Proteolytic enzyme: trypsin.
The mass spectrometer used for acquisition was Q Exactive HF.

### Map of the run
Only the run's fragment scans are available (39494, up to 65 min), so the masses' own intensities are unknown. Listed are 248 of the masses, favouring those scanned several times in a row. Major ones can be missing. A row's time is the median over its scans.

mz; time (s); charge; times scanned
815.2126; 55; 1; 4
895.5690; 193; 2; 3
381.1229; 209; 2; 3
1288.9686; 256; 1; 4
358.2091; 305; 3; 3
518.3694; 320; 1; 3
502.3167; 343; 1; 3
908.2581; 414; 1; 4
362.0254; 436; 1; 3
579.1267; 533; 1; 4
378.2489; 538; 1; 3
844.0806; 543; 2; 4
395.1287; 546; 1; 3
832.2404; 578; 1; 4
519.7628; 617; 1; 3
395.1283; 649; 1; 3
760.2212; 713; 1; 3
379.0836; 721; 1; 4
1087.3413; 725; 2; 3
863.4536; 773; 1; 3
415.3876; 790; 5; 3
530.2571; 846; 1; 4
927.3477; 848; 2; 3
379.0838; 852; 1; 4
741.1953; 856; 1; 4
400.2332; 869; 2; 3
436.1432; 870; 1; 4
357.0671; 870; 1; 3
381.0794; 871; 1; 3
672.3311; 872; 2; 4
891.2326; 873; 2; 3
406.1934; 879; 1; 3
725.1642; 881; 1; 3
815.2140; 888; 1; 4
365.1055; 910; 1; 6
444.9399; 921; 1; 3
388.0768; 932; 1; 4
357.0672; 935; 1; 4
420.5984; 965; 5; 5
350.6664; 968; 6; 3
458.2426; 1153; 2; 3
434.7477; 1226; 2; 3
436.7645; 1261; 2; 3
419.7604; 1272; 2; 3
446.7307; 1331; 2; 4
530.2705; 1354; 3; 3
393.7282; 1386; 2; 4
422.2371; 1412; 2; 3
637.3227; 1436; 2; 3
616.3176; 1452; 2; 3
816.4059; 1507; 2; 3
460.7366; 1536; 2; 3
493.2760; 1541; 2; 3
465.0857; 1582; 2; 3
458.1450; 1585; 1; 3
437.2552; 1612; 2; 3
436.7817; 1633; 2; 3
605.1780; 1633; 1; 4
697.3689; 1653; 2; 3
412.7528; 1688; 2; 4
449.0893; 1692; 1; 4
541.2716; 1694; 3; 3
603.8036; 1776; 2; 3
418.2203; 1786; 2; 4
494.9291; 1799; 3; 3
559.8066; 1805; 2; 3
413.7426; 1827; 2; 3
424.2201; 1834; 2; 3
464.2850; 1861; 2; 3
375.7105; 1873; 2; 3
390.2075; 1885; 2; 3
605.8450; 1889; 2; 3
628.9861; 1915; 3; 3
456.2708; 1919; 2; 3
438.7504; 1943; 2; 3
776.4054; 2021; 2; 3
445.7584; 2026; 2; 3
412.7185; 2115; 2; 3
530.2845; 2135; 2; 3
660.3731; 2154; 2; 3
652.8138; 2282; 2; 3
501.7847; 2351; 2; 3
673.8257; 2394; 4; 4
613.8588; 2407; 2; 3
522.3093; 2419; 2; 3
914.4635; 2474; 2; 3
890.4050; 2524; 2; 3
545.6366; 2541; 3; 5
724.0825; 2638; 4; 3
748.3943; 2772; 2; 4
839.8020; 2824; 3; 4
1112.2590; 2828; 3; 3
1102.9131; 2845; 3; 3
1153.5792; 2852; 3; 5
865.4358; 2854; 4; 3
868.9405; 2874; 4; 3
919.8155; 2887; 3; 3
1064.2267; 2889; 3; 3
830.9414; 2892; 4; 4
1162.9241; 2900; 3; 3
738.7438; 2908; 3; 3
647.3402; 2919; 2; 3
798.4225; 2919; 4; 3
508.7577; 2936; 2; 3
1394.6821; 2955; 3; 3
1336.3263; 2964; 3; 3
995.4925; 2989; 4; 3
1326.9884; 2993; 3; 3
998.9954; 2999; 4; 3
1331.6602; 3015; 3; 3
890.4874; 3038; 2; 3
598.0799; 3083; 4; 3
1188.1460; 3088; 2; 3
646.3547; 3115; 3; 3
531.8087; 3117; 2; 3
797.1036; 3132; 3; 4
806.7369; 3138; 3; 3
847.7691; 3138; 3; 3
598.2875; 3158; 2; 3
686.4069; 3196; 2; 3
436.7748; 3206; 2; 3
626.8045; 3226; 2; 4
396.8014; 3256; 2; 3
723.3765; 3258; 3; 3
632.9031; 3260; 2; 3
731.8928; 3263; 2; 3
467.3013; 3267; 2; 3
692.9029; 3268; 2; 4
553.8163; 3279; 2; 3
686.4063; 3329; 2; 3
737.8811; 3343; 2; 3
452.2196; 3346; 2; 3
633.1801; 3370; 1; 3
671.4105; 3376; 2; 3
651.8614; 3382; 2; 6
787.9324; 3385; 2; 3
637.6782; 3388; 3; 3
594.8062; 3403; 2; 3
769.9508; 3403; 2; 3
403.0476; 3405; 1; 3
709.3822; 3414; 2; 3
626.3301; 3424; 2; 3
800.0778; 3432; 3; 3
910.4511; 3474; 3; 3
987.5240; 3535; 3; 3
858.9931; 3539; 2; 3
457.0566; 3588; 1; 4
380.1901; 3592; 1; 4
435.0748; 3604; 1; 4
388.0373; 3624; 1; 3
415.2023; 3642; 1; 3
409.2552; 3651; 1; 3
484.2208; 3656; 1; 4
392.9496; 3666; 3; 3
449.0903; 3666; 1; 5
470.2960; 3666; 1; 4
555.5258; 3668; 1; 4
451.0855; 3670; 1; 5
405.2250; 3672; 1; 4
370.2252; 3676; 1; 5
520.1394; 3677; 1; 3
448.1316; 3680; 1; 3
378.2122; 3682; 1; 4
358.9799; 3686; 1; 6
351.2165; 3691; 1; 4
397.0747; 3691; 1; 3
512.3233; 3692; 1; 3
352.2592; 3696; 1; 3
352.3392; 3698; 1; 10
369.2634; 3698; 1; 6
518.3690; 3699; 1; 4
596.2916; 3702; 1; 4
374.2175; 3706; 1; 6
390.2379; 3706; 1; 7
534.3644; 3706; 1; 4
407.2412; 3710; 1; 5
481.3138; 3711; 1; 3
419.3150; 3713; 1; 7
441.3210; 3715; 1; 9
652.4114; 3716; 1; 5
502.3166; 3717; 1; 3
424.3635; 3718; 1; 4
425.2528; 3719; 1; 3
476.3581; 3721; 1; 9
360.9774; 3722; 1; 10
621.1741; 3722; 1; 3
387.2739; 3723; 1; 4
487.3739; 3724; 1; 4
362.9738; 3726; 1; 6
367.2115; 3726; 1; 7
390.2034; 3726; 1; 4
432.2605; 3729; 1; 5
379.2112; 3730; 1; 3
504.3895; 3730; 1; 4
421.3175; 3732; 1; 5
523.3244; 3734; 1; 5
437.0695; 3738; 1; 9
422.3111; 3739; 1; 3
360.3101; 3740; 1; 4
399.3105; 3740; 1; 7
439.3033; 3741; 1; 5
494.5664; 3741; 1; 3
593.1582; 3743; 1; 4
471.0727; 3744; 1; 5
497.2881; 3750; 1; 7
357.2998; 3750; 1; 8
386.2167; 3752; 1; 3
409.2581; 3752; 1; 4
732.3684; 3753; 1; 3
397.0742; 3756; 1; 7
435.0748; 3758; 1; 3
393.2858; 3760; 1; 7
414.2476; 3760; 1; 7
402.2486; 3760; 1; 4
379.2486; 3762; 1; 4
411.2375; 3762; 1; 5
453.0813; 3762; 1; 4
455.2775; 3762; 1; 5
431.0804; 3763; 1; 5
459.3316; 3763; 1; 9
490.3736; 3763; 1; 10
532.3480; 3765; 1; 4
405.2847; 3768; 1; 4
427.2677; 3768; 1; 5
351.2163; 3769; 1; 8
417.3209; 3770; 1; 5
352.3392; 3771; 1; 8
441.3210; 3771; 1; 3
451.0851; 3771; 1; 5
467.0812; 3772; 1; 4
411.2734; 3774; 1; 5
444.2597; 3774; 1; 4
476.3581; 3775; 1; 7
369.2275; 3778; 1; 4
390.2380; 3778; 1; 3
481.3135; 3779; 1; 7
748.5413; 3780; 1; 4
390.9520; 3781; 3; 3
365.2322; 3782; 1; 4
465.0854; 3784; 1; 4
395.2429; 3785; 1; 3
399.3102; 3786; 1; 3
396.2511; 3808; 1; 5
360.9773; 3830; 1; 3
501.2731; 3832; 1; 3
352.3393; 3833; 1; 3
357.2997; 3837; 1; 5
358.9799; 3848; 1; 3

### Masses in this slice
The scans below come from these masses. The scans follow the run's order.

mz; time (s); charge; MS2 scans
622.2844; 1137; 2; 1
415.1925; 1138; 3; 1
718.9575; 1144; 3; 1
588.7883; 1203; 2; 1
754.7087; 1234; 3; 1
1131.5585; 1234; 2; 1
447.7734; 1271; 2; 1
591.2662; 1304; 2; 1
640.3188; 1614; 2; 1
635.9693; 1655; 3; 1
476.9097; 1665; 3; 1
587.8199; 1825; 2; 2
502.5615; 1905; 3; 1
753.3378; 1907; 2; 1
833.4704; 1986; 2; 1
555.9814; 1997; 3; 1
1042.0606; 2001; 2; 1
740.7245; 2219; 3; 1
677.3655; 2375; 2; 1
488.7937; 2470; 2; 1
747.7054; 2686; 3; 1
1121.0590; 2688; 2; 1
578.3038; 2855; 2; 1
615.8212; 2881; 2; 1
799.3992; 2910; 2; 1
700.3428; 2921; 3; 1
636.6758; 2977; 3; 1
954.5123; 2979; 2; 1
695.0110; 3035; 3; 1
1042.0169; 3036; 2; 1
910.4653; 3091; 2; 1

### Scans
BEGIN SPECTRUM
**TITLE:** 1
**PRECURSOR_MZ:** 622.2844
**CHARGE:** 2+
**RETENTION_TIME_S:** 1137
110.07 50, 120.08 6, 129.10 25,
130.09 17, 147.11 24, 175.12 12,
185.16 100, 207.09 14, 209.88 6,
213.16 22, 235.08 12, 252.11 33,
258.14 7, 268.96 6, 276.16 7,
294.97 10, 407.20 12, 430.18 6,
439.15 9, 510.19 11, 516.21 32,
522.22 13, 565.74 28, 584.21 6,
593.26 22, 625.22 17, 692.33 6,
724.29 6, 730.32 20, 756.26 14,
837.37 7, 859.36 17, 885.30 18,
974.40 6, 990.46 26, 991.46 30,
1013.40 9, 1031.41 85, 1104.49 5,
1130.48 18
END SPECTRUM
Top candidate: IVGDEHADMEK (99%)
Ion assignments:
- Imm-H, 110.07
- y1-H2O, 129.10
- y1-NH3, 130.09
- y1, 147.11
- a2, 185.16
- b2, 213.16
- y2-H2O, 258.14
- y2, 276.16
- y3, 407.20
- y7 2+, 430.18
- GDEH internal, 439.15
- y9 2+, 516.21
- y4, 522.22
- y10 2+, 565.74
- y5, 593.26
- y6, 730.32
- b8, 837.37
- y7, 859.36
- y9-H2O, 1013.40
- y9, 1031.41
- y10, 1130.48

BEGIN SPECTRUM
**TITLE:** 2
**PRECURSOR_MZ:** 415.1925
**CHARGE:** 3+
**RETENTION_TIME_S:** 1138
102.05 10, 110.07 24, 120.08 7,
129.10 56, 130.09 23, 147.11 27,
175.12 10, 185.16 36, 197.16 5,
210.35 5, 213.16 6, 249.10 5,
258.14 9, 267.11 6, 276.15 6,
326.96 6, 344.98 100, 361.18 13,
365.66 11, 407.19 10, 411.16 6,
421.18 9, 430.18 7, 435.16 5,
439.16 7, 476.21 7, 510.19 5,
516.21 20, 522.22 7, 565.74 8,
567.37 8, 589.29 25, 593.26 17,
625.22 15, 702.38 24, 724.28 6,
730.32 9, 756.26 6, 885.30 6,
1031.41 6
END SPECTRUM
The same neutral mass as scan 1, in a different charge state and at about the same time. The peaks in common include that scan's y2, y4, y5, y6, y7 2+, y9, y9 2+ and y10 2+.
Top candidate: IVGDEHADMEK (99%)
Ion assignments:
- Imm-E, 102.05
- Imm-H, 110.07
- y1-H2O, 129.10
- y1-NH3, 130.09
- y1, 147.11
- a2, 185.16
- b2, 213.16
- EH-H2O internal, 249.10
- y2-H2O, 258.14
- EH internal, 267.11
- y2, 276.15
- y6 2+, 365.66
- y7-H2O 2+, 421.18
- y7 2+, 430.18
- GDEH internal, 439.16
- y9 2+, 516.21
- y4, 522.22
- y10 2+, 565.74
- y5, 593.26
- y6, 730.32
- y9, 1031.41

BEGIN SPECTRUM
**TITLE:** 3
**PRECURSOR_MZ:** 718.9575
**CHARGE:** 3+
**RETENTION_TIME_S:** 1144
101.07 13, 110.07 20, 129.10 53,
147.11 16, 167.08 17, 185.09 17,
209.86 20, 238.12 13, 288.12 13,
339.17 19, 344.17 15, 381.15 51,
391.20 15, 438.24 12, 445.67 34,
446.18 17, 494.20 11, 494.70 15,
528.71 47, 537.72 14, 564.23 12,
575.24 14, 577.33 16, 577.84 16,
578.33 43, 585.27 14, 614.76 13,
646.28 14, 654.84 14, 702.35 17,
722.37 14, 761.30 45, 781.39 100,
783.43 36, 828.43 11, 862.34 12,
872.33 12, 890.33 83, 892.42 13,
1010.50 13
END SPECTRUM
Top candidate: no reliable match

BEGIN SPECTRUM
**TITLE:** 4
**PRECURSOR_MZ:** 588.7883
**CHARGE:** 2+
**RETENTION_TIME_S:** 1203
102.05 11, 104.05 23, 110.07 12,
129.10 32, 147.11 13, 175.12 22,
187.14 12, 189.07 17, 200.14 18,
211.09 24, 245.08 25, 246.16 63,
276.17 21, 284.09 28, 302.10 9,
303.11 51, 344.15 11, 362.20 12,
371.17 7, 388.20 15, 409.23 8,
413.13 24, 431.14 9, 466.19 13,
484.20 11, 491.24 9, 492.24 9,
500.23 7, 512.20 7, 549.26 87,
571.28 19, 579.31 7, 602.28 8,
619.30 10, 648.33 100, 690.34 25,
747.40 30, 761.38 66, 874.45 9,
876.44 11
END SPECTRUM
Top candidate: MGNIAAQESQK (99%)
Ion assignments:
- Imm-E, 102.05
- Imm-M, 104.05
- y1-H2O, 129.10
- y1, 147.11
- b2, 189.07
- b3, 303.11
- y3, 362.20
- y4, 491.24
- y5-NH3, 602.28
- y5, 619.30
- y6, 690.34
- y7, 761.38
- y8, 874.45
Likely interfering peptide: EGDEVVGSETR (2+), giving y1 175.12, y2 276.17, b3 302.10, b4 431.14, y4 492.24, y5 549.26, y6 648.33, y7 747.40

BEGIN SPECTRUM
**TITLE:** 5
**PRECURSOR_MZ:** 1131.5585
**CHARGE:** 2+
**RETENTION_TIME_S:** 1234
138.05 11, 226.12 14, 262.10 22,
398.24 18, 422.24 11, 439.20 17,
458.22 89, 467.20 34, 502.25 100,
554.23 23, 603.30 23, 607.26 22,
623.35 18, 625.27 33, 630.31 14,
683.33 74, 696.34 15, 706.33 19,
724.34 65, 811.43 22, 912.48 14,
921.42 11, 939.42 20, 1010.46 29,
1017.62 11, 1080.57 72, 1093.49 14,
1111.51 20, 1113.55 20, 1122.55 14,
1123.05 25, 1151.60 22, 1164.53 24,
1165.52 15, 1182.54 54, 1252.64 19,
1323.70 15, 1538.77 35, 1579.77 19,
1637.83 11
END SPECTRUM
Top candidate: GSAGGHSAVSQATAPATKPQPVNE (99%)
Ion assignments:
- PQ internal, 226.12
- y2, 262.10
- PATK internal, 398.24
- PQPV internal, 422.24
- a6, 439.20
- y4, 458.22
- b6, 467.20
- b7, 554.23
- b8-H2O, 607.26
- PATKPQ internal, 623.35
- b8, 625.27
- y6, 683.33
- a9, 696.34
- b9-H2O, 706.33
- b9, 724.34
- y7, 811.43
- y8, 912.48
- b11-H2O, 921.42
- b11, 939.42
- b12, 1010.46
- y10, 1080.57
- b13-H2O, 1093.49
- b13, 1111.51
- p-H2O 2+, 1122.55
- p-NH3 2+, 1123.05
- y11, 1151.60
- b14-H2O, 1164.53
- b14-NH3, 1165.52
- b14, 1182.54
- y12, 1252.64
- y15, 1538.77
- b18, 1579.77
- y16, 1637.83

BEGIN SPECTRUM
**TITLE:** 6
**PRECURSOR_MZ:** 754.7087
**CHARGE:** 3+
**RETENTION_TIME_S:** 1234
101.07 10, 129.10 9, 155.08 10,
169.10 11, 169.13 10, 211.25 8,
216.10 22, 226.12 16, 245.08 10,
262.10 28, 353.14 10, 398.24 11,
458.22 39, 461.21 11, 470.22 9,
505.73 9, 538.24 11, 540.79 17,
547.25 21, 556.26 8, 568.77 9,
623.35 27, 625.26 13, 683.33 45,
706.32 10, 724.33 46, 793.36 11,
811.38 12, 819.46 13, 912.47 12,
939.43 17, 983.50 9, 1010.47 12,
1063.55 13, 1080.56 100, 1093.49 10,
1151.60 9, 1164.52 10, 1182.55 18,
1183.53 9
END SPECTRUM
Same neutral mass as scan 5, in a different charge state and at about the same time. The peaks in common include scan 5's b12, b14, y2, y4, y6, y8, y10 and y11.
Top candidate: GSAGGHSAVSQATAPATKPQPVNE (99%)
Ion assignments:
- Imm-Q, 101.07
- AP internal, 169.10
- b3, 216.10
- PQ internal, 226.12
- y2-NH3, 245.08
- y2, 262.10
- PATK internal, 398.24
- y4, 458.22
- b11-H2O 2+, 461.21
- b11 2+, 470.22
- b12 2+, 505.73
- y10 2+, 540.79
- b13-H2O 2+, 547.25
- b13 2+, 556.26
- PATKPQ internal, 623.35
- b8, 625.26
- y6, 683.33
- b9-H2O, 706.32
- b9, 724.33
- b10-H2O, 793.36
- b10, 811.38
- y8, 912.47
- b11, 939.43
- y9, 983.50
- b12, 1010.47
- y10-NH3, 1063.55
- y10, 1080.56
- b13-H2O, 1093.49
- y11, 1151.60
- b14-H2O, 1164.52
- b14, 1182.55

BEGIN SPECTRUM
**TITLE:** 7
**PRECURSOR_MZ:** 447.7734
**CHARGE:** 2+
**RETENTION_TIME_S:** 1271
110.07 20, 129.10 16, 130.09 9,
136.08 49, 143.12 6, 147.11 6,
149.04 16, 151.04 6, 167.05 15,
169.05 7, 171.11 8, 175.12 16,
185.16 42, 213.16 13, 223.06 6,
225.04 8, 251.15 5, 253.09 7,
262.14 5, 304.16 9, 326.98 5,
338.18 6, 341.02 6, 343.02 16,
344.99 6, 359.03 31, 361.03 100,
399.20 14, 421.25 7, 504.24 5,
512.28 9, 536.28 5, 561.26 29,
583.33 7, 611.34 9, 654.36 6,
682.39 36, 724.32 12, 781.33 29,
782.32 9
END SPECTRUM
Top candidate: IVAVLHDK (99%)
Ion assignments:
- Imm-H, 110.07
- y1-H2O, 129.10
- y1-NH3, 130.09
- y1, 147.11
- a2, 185.16
- b2, 213.16
- y2, 262.14
- y3, 399.20
- AVLH internal, 421.25
- y4, 512.28
- y6, 682.39

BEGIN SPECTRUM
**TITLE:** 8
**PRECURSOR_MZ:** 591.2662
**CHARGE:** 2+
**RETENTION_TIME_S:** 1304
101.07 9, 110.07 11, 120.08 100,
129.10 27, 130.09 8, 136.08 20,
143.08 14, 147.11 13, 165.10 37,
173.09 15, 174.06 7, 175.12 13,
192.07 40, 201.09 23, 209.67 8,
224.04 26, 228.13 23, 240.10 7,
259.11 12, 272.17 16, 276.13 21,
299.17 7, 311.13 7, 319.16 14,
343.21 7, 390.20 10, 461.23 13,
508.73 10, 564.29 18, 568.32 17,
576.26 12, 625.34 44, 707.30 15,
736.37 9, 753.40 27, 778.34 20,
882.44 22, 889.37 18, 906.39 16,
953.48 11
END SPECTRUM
Top candidate: FQQAMDAAGDK (99%)
Ion assignments:
- Imm-Q, 101.07
- Imm-F, 120.08
- y1-H2O, 129.10
- y1-NH3, 130.09
- y1, 147.11
- b2-NH3, 259.11
- b2, 276.13
- y3, 319.16
- y4, 390.20
- y5, 461.23
- y10-H2O 2+, 508.73
- y6, 576.26
- y7, 707.30
- y8, 778.34
- y9-NH3, 889.37
- y9, 906.39
Likely interfering peptide: GGLAEQGPQAPR (2+), giving y1 175.12, b3 228.13, y2 272.17, b4 299.17, y3 343.21, y5 568.32, y6 625.34, y7 753.40, y8 882.44, y9 953.48

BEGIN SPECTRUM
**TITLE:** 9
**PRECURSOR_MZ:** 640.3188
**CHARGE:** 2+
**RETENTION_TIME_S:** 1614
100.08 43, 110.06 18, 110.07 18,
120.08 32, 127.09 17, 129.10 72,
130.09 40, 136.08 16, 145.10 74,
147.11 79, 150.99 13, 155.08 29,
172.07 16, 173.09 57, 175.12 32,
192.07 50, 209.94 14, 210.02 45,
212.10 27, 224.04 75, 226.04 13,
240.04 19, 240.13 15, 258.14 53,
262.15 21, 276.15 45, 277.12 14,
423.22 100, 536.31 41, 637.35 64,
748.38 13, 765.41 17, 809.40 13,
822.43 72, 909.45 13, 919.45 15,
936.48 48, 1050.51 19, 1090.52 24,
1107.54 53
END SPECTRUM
Top candidate: ATGNNGQTLFEK (99%)
Ion assignments:
- Imm-F, 120.08
- y1-H2O, 129.10
- y1-NH3, 130.09
- a2, 145.10
- y1, 147.11
- b2-H2O, 155.08
- GN internal, 172.07
- b2, 173.09
- b3-H2O, 212.10
- y2-H2O, 258.14
- y2, 276.15
- FE internal, 277.12
- y3, 423.22
- y4, 536.31
- y5, 637.35
- y6-NH3, 748.38
- y6, 765.41
- y7, 822.43
- y8-NH3, 919.45
- y8, 936.48
- y10-NH3, 1090.52
- y10, 1107.54

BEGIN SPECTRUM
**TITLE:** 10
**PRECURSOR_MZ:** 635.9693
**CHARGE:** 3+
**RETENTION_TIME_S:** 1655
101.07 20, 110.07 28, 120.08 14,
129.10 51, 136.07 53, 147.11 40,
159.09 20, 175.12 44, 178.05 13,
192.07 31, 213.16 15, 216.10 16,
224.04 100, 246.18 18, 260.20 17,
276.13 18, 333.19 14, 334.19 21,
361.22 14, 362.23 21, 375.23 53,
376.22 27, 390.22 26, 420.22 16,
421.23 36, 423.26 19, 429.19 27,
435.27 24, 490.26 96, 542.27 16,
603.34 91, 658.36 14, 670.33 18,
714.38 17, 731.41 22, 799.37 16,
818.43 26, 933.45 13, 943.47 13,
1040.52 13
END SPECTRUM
Top candidate: YQHLQESSDSQIDSLR (99%)
Ion assignments:
- Imm-Q, 101.07
- Imm-H, 110.07
- Imm-Y, 136.07
- y1, 175.12
- SQ internal, 216.10
- y3, 375.23
- b3, 429.19
- y4, 490.26
- b4, 542.27
- y5, 603.34
- b5, 670.33
- y6-NH3, 714.38
- y6, 731.41
- b6, 799.37
- y7, 818.43
- y8, 933.45

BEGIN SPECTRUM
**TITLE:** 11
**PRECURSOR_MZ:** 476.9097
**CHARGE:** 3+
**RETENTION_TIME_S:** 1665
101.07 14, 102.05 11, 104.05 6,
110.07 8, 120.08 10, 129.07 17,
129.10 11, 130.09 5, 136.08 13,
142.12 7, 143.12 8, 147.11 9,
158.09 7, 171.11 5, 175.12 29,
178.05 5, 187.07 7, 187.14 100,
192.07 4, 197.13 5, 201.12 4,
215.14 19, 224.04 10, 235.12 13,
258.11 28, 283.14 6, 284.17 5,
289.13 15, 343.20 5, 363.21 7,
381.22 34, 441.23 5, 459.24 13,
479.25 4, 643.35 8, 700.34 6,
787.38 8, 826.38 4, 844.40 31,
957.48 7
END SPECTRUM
Top candidate: TIAGEIGSSTMPHK (99%)
Ion assignments:
- AG-CO internal, 101.07
- Imm-E, 102.05
- Imm-M, 104.05
- Imm-H, 110.07
- AG internal, 129.07
- y1-H2O, 129.10
- y1-NH3, 130.09
- IG-CO internal, 143.12
- y1, 147.11
- IG internal, 171.11
- GE internal, 187.07
- a2, 187.14
- b2-H2O, 197.13
- b2, 215.14
- PH internal, 235.12
- AGE internal, 258.11
- y2, 284.17
- b4, 343.20
- y3-H2O, 363.21
- y3, 381.22
- y9 2+, 479.25
- y6, 700.34
- y8-H2O, 826.38
- y8, 844.40
- y9, 957.48

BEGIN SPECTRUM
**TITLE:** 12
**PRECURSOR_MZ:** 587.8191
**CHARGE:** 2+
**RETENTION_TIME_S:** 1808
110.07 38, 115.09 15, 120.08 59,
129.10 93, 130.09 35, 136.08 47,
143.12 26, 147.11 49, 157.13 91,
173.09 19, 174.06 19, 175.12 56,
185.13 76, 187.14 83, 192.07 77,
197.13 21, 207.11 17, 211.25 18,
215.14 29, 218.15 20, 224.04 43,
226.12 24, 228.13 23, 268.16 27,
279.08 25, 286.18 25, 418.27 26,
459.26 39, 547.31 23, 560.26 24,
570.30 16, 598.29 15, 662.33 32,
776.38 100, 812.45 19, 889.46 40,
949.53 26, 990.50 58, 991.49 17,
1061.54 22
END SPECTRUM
Top candidate: LATLNDESLAK (99%)
Ion assignments:
- y1-H2O, 129.10
- y1-NH3, 130.09
- y1, 147.11
- a2, 157.13
- AT internal, 173.09
- b2, 185.13
- TL-CO internal, 187.14
- TL-H2O internal, 197.13
- TL internal, 215.14
- y2, 218.15
- LN internal, 228.13
- b3-H2O, 268.16
- b3, 286.18
- y4, 418.27
- y5, 547.31
- y6, 662.33
- y7, 776.38
- y8, 889.46
- y9, 990.50
- y10, 1061.54

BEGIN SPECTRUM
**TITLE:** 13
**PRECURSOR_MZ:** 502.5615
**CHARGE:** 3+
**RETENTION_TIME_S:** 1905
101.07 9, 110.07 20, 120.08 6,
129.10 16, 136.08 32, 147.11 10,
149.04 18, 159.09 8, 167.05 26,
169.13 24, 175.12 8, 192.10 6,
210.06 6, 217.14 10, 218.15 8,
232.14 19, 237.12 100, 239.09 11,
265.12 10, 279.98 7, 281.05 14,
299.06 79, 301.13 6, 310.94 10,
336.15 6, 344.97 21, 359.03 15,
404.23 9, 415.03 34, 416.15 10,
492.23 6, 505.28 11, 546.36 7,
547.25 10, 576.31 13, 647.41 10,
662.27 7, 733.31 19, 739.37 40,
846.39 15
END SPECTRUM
Top candidate: LMDYHLADAEDGR (99%)
Ion assignments:
- Imm-H, 110.07
- Imm-Y, 136.08
- y1, 175.12
- a2, 217.14
- y2, 232.14
- y5-H2O 2+, 265.12
- DYH internal, 416.15
- y9 2+, 492.23
- y6, 662.27
- y7, 733.31
- y8, 846.39

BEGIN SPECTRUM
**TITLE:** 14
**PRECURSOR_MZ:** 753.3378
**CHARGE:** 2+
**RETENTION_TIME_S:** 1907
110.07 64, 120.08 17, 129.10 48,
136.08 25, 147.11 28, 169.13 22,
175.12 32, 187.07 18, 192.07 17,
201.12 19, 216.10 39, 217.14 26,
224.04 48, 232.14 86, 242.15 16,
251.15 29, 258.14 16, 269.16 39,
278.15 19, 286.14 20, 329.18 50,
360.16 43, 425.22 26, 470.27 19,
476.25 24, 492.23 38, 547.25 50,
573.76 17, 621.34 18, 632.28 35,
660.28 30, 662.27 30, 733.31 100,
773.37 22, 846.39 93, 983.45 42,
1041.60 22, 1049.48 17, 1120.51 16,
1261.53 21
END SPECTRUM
Same neutral mass as scan 13, at another charge and at about the same time. Shared peaks include scan 13's y1, y2, y6, y7, y8 and y9 2+.
Top candidate: LMDYHLADAEDGR (99%)
Ion assignments:
- Imm-H, 110.07
- Imm-Y, 136.08
- y1, 175.12
- AD internal, 187.07
- a2, 217.14
- y2, 232.14
- HL internal, 251.15
- b3, 360.16
- y9 2+, 492.23
- y5, 547.25
- y10 2+, 573.76
- a5, 632.28
- b5, 660.28
- y6, 662.27
- y7, 733.31
- y8, 846.39
- y9, 983.45
- y11, 1261.53

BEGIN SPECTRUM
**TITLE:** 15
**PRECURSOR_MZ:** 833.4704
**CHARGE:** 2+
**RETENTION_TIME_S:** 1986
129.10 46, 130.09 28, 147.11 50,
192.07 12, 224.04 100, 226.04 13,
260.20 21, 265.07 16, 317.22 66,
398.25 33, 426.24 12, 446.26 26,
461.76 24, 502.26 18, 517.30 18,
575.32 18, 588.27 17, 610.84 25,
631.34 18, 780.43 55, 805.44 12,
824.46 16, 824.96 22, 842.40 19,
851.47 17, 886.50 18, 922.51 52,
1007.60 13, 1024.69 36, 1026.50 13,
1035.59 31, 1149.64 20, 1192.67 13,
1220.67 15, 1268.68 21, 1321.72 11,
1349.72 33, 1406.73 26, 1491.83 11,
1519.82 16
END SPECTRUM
Top candidate: VAARPAVDAALNAEGLK (99%)
Ion assignments:
- y1-H2O, 129.10
- y1-NH3, 130.09
- y1, 147.11
- y2, 260.20
- y3, 317.22
- b4, 398.25
- b9 2+, 426.24
- y4, 446.26
- b10 2+, 461.76
- y5, 517.30
- b12 2+, 575.32
- b13 2+, 610.84
- y6, 631.34
- b8, 780.43
- p-H2O 2+, 824.46
- p-NH3 2+, 824.96
- b9, 851.47
- y9, 886.50
- b10, 922.51
- a11, 1007.60
- b11, 1035.59
- b12, 1149.64
- a13, 1192.67
- b13, 1220.67
- y13, 1268.68
- a14, 1321.72
- b14, 1349.72
- b15, 1406.73
- a16, 1491.83
- b16, 1519.82

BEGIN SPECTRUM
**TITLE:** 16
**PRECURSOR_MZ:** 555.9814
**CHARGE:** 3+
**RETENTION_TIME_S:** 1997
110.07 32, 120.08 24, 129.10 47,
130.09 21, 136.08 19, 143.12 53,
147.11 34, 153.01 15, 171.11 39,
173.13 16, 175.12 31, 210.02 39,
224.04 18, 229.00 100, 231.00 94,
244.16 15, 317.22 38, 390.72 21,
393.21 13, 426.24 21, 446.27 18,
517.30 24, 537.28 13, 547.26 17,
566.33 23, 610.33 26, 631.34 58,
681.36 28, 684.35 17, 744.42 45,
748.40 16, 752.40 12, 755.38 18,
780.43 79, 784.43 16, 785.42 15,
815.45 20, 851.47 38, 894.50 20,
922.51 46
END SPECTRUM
The same neutral mass as scan 15, at another charge and at about the same time. Shared peaks include scan 15's b9, b9 2+, b10, y1, y3, y4, y5 and y6.
Top candidate: VAARPAVDAALNAEGLK (99%)
Ion assignments:
- y1-H2O, 129.10
- y1-NH3, 130.09
- a2, 143.12
- y1, 147.11
- b2, 171.11
- y3, 317.22
- b8 2+, 390.72
- b9 2+, 426.24
- y4, 446.27
- y5, 517.30
- b6, 566.33
- y6, 631.34
- y7, 744.42
- y15 2+, 748.40
- b8, 780.43
- y8, 815.45
- b9, 851.47
- b10, 922.51

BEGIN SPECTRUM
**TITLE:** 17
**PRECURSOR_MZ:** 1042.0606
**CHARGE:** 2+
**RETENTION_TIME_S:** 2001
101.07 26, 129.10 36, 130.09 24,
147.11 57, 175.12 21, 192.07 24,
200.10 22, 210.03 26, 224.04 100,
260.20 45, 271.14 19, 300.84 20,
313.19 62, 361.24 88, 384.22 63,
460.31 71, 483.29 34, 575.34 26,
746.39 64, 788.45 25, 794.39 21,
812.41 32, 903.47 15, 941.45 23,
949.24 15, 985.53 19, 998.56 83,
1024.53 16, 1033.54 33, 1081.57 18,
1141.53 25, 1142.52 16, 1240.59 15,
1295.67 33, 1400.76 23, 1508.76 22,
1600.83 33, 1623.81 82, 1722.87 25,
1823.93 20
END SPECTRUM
Top candidate: LAQAVAEGANRVDNVDVTIK (99%)
Ion assignments:
- Imm-Q, 101.07
- y1-H2O, 129.10
- y1-NH3, 130.09
- y1, 147.11
- AQ internal, 200.10
- y2, 260.20
- AQA internal, 271.14
- b3, 313.19
- y3, 361.24
- b4, 384.22
- y4, 460.31
- b5, 483.29
- y5, 575.34
- b15-NH3 2+, 746.39
- y7, 788.45
- b9-NH3, 794.39
- b16 2+, 812.41
- y8, 903.47
- y19 2+, 985.53
- p-NH3 2+, 1033.54
- b11, 1081.57
- b13, 1295.67
- y13, 1400.76
- b15, 1508.76
- y15, 1600.83
- b16, 1623.81
- b17, 1722.87
- b18, 1823.93

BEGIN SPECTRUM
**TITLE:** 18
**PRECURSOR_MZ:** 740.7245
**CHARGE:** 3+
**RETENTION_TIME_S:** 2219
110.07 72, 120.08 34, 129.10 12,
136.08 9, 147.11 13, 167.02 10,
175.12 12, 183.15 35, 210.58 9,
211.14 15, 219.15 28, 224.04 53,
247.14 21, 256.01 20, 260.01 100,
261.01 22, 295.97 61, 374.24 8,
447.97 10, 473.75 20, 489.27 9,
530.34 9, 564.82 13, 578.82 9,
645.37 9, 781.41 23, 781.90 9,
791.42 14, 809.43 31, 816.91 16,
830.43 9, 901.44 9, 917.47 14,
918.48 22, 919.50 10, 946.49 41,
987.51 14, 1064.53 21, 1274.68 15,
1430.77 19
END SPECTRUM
Top candidate: RVFAYATHPIFSGNAVDNIK (99%)
Ion assignments:
- Imm-H, 110.07
- b2-NH3 2+, 120.08
- y1-H2O, 129.10
- Imm-Y, 136.08
- y1, 147.11
- PI-CO internal, 183.15
- PI internal, 211.14
- VF-CO internal, 219.15
- VF internal, 247.14
- y3, 374.24
- b8 2+, 473.75
- y4, 489.27
- b10 2+, 578.82
- b14 2+, 781.41
- b7-H2O, 791.42
- b7, 809.43
- b15 2+, 816.91
- y8, 830.43
- y9, 917.47
- b8, 946.49
- y10, 1064.53
- y12, 1274.68

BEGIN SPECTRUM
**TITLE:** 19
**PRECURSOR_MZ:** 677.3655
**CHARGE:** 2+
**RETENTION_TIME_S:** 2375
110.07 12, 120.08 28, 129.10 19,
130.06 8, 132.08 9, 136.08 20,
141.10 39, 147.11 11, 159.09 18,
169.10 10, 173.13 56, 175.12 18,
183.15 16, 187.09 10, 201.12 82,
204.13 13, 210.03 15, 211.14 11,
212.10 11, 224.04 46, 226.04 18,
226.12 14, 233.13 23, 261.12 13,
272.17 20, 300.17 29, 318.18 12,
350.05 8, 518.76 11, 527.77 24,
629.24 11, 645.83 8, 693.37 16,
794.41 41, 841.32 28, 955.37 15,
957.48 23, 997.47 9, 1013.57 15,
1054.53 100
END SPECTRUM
Top candidate: TVVPYTSQVFGR (90%)
Ion assignments:
- Imm-F, 120.08
- Imm-Y, 136.08
- a2, 173.13
- y1, 175.12
- b2, 201.12
- PY-CO internal, 233.13
- PY internal, 261.12
- y9-H2O 2+, 518.76
- y9 2+, 527.77
- y6, 693.37
- y7, 794.41
- y8, 957.48
- y9, 1054.53

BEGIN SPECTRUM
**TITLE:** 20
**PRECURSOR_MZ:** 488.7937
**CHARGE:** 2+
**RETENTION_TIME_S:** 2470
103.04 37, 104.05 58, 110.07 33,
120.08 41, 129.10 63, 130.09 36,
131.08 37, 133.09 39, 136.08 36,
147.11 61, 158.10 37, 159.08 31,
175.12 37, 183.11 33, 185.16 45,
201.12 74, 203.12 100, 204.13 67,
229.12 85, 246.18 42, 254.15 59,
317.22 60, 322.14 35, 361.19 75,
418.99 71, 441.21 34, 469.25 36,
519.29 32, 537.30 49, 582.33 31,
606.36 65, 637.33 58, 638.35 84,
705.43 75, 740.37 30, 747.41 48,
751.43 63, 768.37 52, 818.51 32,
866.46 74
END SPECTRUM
Top candidate: GTLVNFVVK (99%)
Ion assignments:
- Imm-F, 120.08
- y1-H2O, 129.10
- y1-NH3, 130.09
- a2, 131.08
- y1, 147.11
- b2, 159.08
- y2, 246.18
- b3-H2O, 254.15
- VNF internal, 361.19
- y5, 606.36
- y6, 705.43
- y7, 818.51

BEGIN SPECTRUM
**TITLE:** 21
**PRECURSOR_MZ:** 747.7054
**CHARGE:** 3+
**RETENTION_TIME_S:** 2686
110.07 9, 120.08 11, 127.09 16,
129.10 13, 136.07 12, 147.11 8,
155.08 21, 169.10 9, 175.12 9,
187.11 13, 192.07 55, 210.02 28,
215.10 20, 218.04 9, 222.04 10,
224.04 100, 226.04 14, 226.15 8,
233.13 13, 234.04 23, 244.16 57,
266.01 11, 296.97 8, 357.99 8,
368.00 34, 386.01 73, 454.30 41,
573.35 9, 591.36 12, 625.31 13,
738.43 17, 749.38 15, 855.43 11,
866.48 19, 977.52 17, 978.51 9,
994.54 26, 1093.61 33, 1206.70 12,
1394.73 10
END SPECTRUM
Top candidate: VDGPYGEEGMIVQQFHPLPK (99%)
Ion assignments:
- Imm-H, 110.07
- Imm-F, 120.08
- y1-H2O, 129.10
- Imm-Y, 136.07
- y1, 147.11
- a2, 187.11
- b2, 215.10
- y2-H2O, 226.15
- y2, 244.16
- y4, 454.30
- y5, 591.36
- y6, 738.43
- y15 2+, 855.43
- y7, 866.48
- y8-NH3, 977.52
- y8, 994.54
- y9, 1093.61
- y10, 1206.70

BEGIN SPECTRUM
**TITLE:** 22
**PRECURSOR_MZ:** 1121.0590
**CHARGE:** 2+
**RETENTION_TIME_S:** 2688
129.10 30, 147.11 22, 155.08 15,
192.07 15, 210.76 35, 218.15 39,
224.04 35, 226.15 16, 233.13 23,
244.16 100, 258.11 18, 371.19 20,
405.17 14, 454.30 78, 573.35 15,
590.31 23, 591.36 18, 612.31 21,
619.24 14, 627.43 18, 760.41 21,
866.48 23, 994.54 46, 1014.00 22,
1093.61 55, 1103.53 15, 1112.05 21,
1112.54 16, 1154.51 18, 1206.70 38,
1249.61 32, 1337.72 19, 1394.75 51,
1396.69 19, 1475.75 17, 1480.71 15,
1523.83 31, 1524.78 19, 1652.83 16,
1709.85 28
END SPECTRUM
Same neutral mass as scan 21, in a different charge state and at about the same time. Shared peaks include scan 21's y1, y2, y4, y5, y7, y8, y9 and y10.
Top candidate: VDGPYGEEGMIVQQFHPLPK (99%)
Ion assignments:
- y1-H2O, 129.10
- y1, 147.11
- GP internal, 155.08
- y2-H2O, 226.15
- y2, 244.16
- y4, 454.30
- y5, 591.36
- y7, 866.48
- y8, 994.54
- y18 2+, 1014.00
- y9, 1093.61
- p-H2O 2+, 1112.05
- p-NH3 2+, 1112.54
- y10, 1206.70
- y11, 1337.72
- y12, 1394.75
- y13, 1523.83
- y14, 1652.83
- y15, 1709.85

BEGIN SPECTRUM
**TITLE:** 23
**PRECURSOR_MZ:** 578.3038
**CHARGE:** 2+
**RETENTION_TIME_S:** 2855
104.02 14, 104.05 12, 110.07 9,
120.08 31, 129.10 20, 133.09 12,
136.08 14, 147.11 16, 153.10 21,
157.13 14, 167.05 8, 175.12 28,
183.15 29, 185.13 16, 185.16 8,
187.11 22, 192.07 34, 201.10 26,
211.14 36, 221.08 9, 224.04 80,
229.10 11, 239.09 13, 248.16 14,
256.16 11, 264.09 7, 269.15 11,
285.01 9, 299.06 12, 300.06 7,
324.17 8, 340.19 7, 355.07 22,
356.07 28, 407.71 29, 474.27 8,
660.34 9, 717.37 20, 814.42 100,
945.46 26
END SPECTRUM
Top candidate: LPMPGWLADR (99%)
Ion assignments:
- Imm-M, 104.05
- y1, 175.12
- a2, 183.15
- b2, 211.14
- b3-H2O, 324.17
- y7 2+, 407.71
- y4, 474.27
- y5, 660.34
- y6, 717.37
- y7, 814.42
- y8, 945.46

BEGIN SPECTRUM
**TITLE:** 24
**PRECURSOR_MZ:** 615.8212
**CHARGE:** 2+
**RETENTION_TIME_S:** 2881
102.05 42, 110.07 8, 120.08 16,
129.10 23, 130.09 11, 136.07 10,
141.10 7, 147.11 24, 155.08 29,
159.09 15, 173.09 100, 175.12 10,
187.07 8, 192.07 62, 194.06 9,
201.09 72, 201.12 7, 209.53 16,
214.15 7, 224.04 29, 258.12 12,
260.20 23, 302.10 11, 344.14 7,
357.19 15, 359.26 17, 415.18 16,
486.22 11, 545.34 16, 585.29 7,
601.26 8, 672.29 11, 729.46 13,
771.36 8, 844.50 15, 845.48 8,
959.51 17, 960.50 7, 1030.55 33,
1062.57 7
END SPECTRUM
Top candidate: AEADDIAWVLK (99%)
Ion assignments:
- Imm-E, 102.05
- y1-H2O, 129.10
- y1-NH3, 130.09
- y1, 147.11
- Imm-W, 159.09
- a2, 173.09
- AD internal, 187.07
- b2, 201.09
- AW internal, 258.12
- y2, 260.20
- ADD internal, 302.10
- DDI internal, 344.14
- AWV internal, 357.19
- y3, 359.26
- ADDI internal, 415.18
- y4, 545.34
- y6, 729.46
- y7, 844.50
- y8, 959.51
- y9, 1030.55

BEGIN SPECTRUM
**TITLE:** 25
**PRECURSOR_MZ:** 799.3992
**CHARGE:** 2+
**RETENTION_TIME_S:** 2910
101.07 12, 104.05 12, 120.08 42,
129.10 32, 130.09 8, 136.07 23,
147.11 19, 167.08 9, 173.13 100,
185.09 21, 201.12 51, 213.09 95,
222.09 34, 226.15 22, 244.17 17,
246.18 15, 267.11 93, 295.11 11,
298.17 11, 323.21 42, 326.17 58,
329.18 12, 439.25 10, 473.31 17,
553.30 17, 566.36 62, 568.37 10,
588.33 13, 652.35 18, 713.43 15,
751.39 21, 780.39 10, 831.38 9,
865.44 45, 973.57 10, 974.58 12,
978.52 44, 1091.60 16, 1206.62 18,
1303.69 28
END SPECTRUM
Top candidate: MYPDILNYDQVVK (99%)
Ion assignments:
- Imm-Q, 101.07
- Imm-M, 104.05
- y1-H2O, 129.10
- y1-NH3, 130.09
- Imm-Y, 136.07
- y1, 147.11
- y2, 246.18
- a2, 267.11
- b2, 295.11
- PDI internal, 326.17
- PDIL internal, 439.25
- y4, 473.31
- y5, 588.33
- y11 2+, 652.35
- y6, 751.39
- y7, 865.44
- y8, 978.52
- y9, 1091.60
- y10, 1206.62
- y11, 1303.69

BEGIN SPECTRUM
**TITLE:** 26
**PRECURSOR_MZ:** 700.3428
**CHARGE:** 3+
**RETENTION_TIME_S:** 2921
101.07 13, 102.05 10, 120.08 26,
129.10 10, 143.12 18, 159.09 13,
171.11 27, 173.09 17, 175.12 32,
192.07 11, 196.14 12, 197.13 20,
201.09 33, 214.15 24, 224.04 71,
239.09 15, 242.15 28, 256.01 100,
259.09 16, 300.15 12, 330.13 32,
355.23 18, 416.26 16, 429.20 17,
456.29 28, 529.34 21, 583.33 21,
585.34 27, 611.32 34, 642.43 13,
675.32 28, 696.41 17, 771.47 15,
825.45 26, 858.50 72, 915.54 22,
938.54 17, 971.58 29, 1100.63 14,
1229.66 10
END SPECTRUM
Top candidate: QLLQLFWENHDPAQGM(+15.99)R (90%)
Ion assignments:
- a1, 101.07
- Imm-E, 102.05
- Imm-F, 120.08
- Imm-W, 159.09
- y1, 175.12
- a2, 214.15
- b2, 242.15
- b3, 355.23
- y6-CH4SO, 611.32
- y6, 675.32
Likely interfering peptide: VAEEISEILLQR (2+), giving b2 171.11, b3 300.15, y3 416.26, b4 429.20, y4 529.34, y5 642.43, y6 771.47, y7 858.50, y9 1100.63

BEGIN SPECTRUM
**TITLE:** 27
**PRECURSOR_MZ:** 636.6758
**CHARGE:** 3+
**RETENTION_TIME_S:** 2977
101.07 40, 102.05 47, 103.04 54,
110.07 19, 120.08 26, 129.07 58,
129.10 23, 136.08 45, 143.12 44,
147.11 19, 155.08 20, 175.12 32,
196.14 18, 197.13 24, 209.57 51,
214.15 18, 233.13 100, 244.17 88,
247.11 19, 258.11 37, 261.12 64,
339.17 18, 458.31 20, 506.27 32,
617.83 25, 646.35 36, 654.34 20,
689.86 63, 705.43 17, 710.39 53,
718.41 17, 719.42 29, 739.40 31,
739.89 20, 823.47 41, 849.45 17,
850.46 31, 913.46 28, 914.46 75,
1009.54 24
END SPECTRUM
Top candidate: GIPYVSGPQWLHDAVLR (99%)
Ion assignments:
- Imm-Q, 101.07
- Imm-H, 110.07
- Imm-Y, 136.08
- a2, 143.12
- y1, 175.12
- y4, 458.31
- y10 2+, 617.83
- y11 2+, 646.35
- y12 2+, 689.86
- y6, 710.39
- y13 2+, 739.40
- y7, 823.47
- y8, 1009.54

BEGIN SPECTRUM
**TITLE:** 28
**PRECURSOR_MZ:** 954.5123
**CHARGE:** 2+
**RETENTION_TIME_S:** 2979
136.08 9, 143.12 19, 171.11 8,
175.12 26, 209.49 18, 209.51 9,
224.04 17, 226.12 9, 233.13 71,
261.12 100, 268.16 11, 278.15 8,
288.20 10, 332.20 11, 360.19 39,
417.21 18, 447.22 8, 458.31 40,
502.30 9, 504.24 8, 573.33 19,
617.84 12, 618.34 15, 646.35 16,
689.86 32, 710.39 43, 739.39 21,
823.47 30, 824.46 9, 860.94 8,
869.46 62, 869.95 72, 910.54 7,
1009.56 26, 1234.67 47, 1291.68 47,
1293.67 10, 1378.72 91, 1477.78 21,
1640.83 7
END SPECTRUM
The same neutral mass as scan 27, in a different charge state and at about the same time. The peaks in common include that scan's y4, y6, y7, y8, y10 2+, y11 2+, y12 2+ and y13 2+.
Top candidate: GIPYVSGPQWLHDAVLR (99%)
Ion assignments:
- Imm-Y, 136.08
- a2, 143.12
- b2, 171.11
- y1, 175.12
- PQ internal, 226.12
- PY-CO internal, 233.13
- PY internal, 261.12
- b3, 268.16
- y2, 288.20
- PYV internal, 360.19
- PYVS internal, 447.22
- y4, 458.31
- PYVSG internal, 504.24
- y5, 573.33
- y10 2+, 617.84
- y10 2+ 13C, 618.34
- y11 2+, 646.35
- y12 2+, 689.86
- y6, 710.39
- y13 2+, 739.39
- y7, 823.47
- y15-NH3 2+, 860.94
- y15 2+, 869.46
- y15 2+ 13C, 869.95
- y8, 1009.56
- y10, 1234.67
- y11, 1291.68
- y12, 1378.72
- y13, 1477.78

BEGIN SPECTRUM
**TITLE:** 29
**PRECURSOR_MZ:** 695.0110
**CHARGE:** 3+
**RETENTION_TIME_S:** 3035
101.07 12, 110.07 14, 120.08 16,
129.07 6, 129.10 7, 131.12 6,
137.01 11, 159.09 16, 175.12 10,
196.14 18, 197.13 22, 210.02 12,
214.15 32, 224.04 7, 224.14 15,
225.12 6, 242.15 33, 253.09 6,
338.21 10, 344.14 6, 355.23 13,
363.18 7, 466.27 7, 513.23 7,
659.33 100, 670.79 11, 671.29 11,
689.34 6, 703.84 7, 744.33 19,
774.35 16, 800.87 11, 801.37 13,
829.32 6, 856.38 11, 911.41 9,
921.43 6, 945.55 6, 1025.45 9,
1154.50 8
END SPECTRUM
Against scan 26, this peptide measures about 16.00 Da lighter. Recurring here: that scan's b2, b3 and y1. Shifted by that mass: scan 26's y6 to 659.33.
Top candidate: QLLQLFWENHDPAQGMR (98%)
Ion assignments:
- a1, 101.07
- Imm-H, 110.07
- Imm-F, 120.08
- Imm-W, 159.09
- y1, 175.12
- a2, 214.15
- b2-H2O, 224.14
- b2-NH3, 225.12
- b2, 242.15
- HD internal, 253.09
- b3-NH3, 338.21
- b3, 355.23
- y3, 363.18
- b4-NH3, 466.27
- y9 2+, 513.23
- y6, 659.33
- y11 2+, 670.79
- y11 2+ 13C, 671.29
- p-NH3 3+, 689.34
- b11-H2O 2+, 703.84
- y12 2+, 744.33
- y7, 774.35
- y13 2+, 800.87
- y13 2+ 13C, 801.37
- y14-NH3 2+, 856.38
- y8, 911.41
- y15 2+, 921.43
- y9, 1025.45
- y10, 1154.50

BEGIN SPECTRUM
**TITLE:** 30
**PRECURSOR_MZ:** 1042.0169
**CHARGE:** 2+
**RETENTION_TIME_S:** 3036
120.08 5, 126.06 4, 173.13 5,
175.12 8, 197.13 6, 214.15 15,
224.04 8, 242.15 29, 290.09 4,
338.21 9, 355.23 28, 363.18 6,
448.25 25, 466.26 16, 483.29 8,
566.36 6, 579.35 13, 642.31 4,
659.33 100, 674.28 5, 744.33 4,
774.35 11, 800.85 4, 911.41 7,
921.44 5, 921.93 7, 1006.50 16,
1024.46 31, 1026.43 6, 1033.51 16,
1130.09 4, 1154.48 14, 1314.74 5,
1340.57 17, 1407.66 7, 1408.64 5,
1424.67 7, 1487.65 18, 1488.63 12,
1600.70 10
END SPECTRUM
Same neutral mass as scan 29, in a different charge state and at about the same time. The peaks in common include scan 29's y3, y6, y7, y8, y10, y12 2+, y13 2+ and y15 2+.
Top candidate: QLLQLFWENHDPAQGMR (98%)
Ion assignments:
- Imm-F, 120.08
- y1, 175.12
- a2, 214.15
- b2, 242.15
- b3-NH3, 338.21
- b3, 355.23
- y3, 363.18
- b4-NH3, 466.26
- b4, 483.29
- b5-NH3, 579.35
- y6-NH3, 642.31
- y6, 659.33
- y12 2+, 744.33
- y7, 774.35
- y13 2+, 800.85
- y8, 911.41
- y15 2+, 921.44
- p-NH3 2+, 1033.51
- y10, 1154.48
- y11, 1340.57
- b11-NH3, 1407.66
- b11, 1424.67
- y12, 1487.65
- y13, 1600.70

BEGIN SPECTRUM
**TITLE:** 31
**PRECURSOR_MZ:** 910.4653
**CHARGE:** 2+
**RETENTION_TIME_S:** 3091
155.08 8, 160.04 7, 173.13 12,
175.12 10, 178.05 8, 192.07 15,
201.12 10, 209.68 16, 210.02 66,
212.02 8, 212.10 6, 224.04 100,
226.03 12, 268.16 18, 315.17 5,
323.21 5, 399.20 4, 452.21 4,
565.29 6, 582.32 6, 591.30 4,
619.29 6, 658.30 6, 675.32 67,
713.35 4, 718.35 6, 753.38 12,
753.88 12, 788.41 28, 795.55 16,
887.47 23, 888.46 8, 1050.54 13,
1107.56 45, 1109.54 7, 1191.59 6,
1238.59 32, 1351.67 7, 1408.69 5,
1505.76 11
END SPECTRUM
Top candidate: SLNPGLMGYVLPGSQMR (99%)
Ion assignments:
- PG internal, 155.08
- a2, 173.13
- y1, 175.12
- b2, 201.12
- NP internal, 212.10
- PGL internal, 268.16
- b3, 315.17
- PGLM internal, 399.20
- b5-NH3, 452.21
- b6-NH3, 565.29
- b6, 582.32
- PGLMGY internal, 619.29
- y6-NH3, 658.30
- y6, 675.32
- b7, 713.35
- y14 2+, 753.38
- y14 2+ 13C, 753.88
- y7, 788.41
- y8, 887.47
- y9, 1050.54
- y10, 1107.56
- y11, 1238.59
- y12, 1351.67
- y13, 1408.69
- y14, 1505.76

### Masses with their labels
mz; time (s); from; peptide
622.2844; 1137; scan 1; IVGDEHADMEK
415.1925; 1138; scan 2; IVGDEHADMEK
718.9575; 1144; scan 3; not assigned
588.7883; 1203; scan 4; MGNIAAQESQK
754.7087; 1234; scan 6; GSAGGHSAVSQATAPATKPQPVNE
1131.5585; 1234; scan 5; GSAGGHSAVSQATAPATKPQPVNE
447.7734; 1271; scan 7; IVAVLHDK
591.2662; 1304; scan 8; FQQAMDAAGDK
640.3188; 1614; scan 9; ATGNNGQTLFEK
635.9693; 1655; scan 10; YQHLQESSDSQIDSLR
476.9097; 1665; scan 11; TIAGEIGSSTMPHK
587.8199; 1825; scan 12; LATLNDESLAK
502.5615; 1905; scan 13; LMDYHLADAEDGR
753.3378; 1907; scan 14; LMDYHLADAEDGR
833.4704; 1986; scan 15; VAARPAVDAALNAEGLK
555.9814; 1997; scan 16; VAARPAVDAALNAEGLK
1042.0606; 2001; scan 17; LAQAVAEGANRVDNVDVTIK
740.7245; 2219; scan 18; RVFAYATHPIFSGNAVDNIK
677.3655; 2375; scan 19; TVVPYTSQVFGR
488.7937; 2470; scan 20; GTLVNFVVK
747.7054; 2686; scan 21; VDGPYGEEGMIVQQFHPLPK
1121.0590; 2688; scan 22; VDGPYGEEGMIVQQFHPLPK
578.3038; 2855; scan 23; LPMPGWLADR
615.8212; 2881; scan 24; AEADDIAWVLK
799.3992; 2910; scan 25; MYPDILNYDQVVK
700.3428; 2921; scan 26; QLLQLFWENHDPAQGM(+15.99)R
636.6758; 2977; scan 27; GIPYVSGPQWLHDAVLR
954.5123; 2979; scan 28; GIPYVSGPQWLHDAVLR
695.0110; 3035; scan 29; QLLQLFWENHDPAQGMR
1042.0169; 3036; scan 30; QLLQLFWENHDPAQGMR
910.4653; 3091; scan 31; SLNPGLMGYVLPGSQMR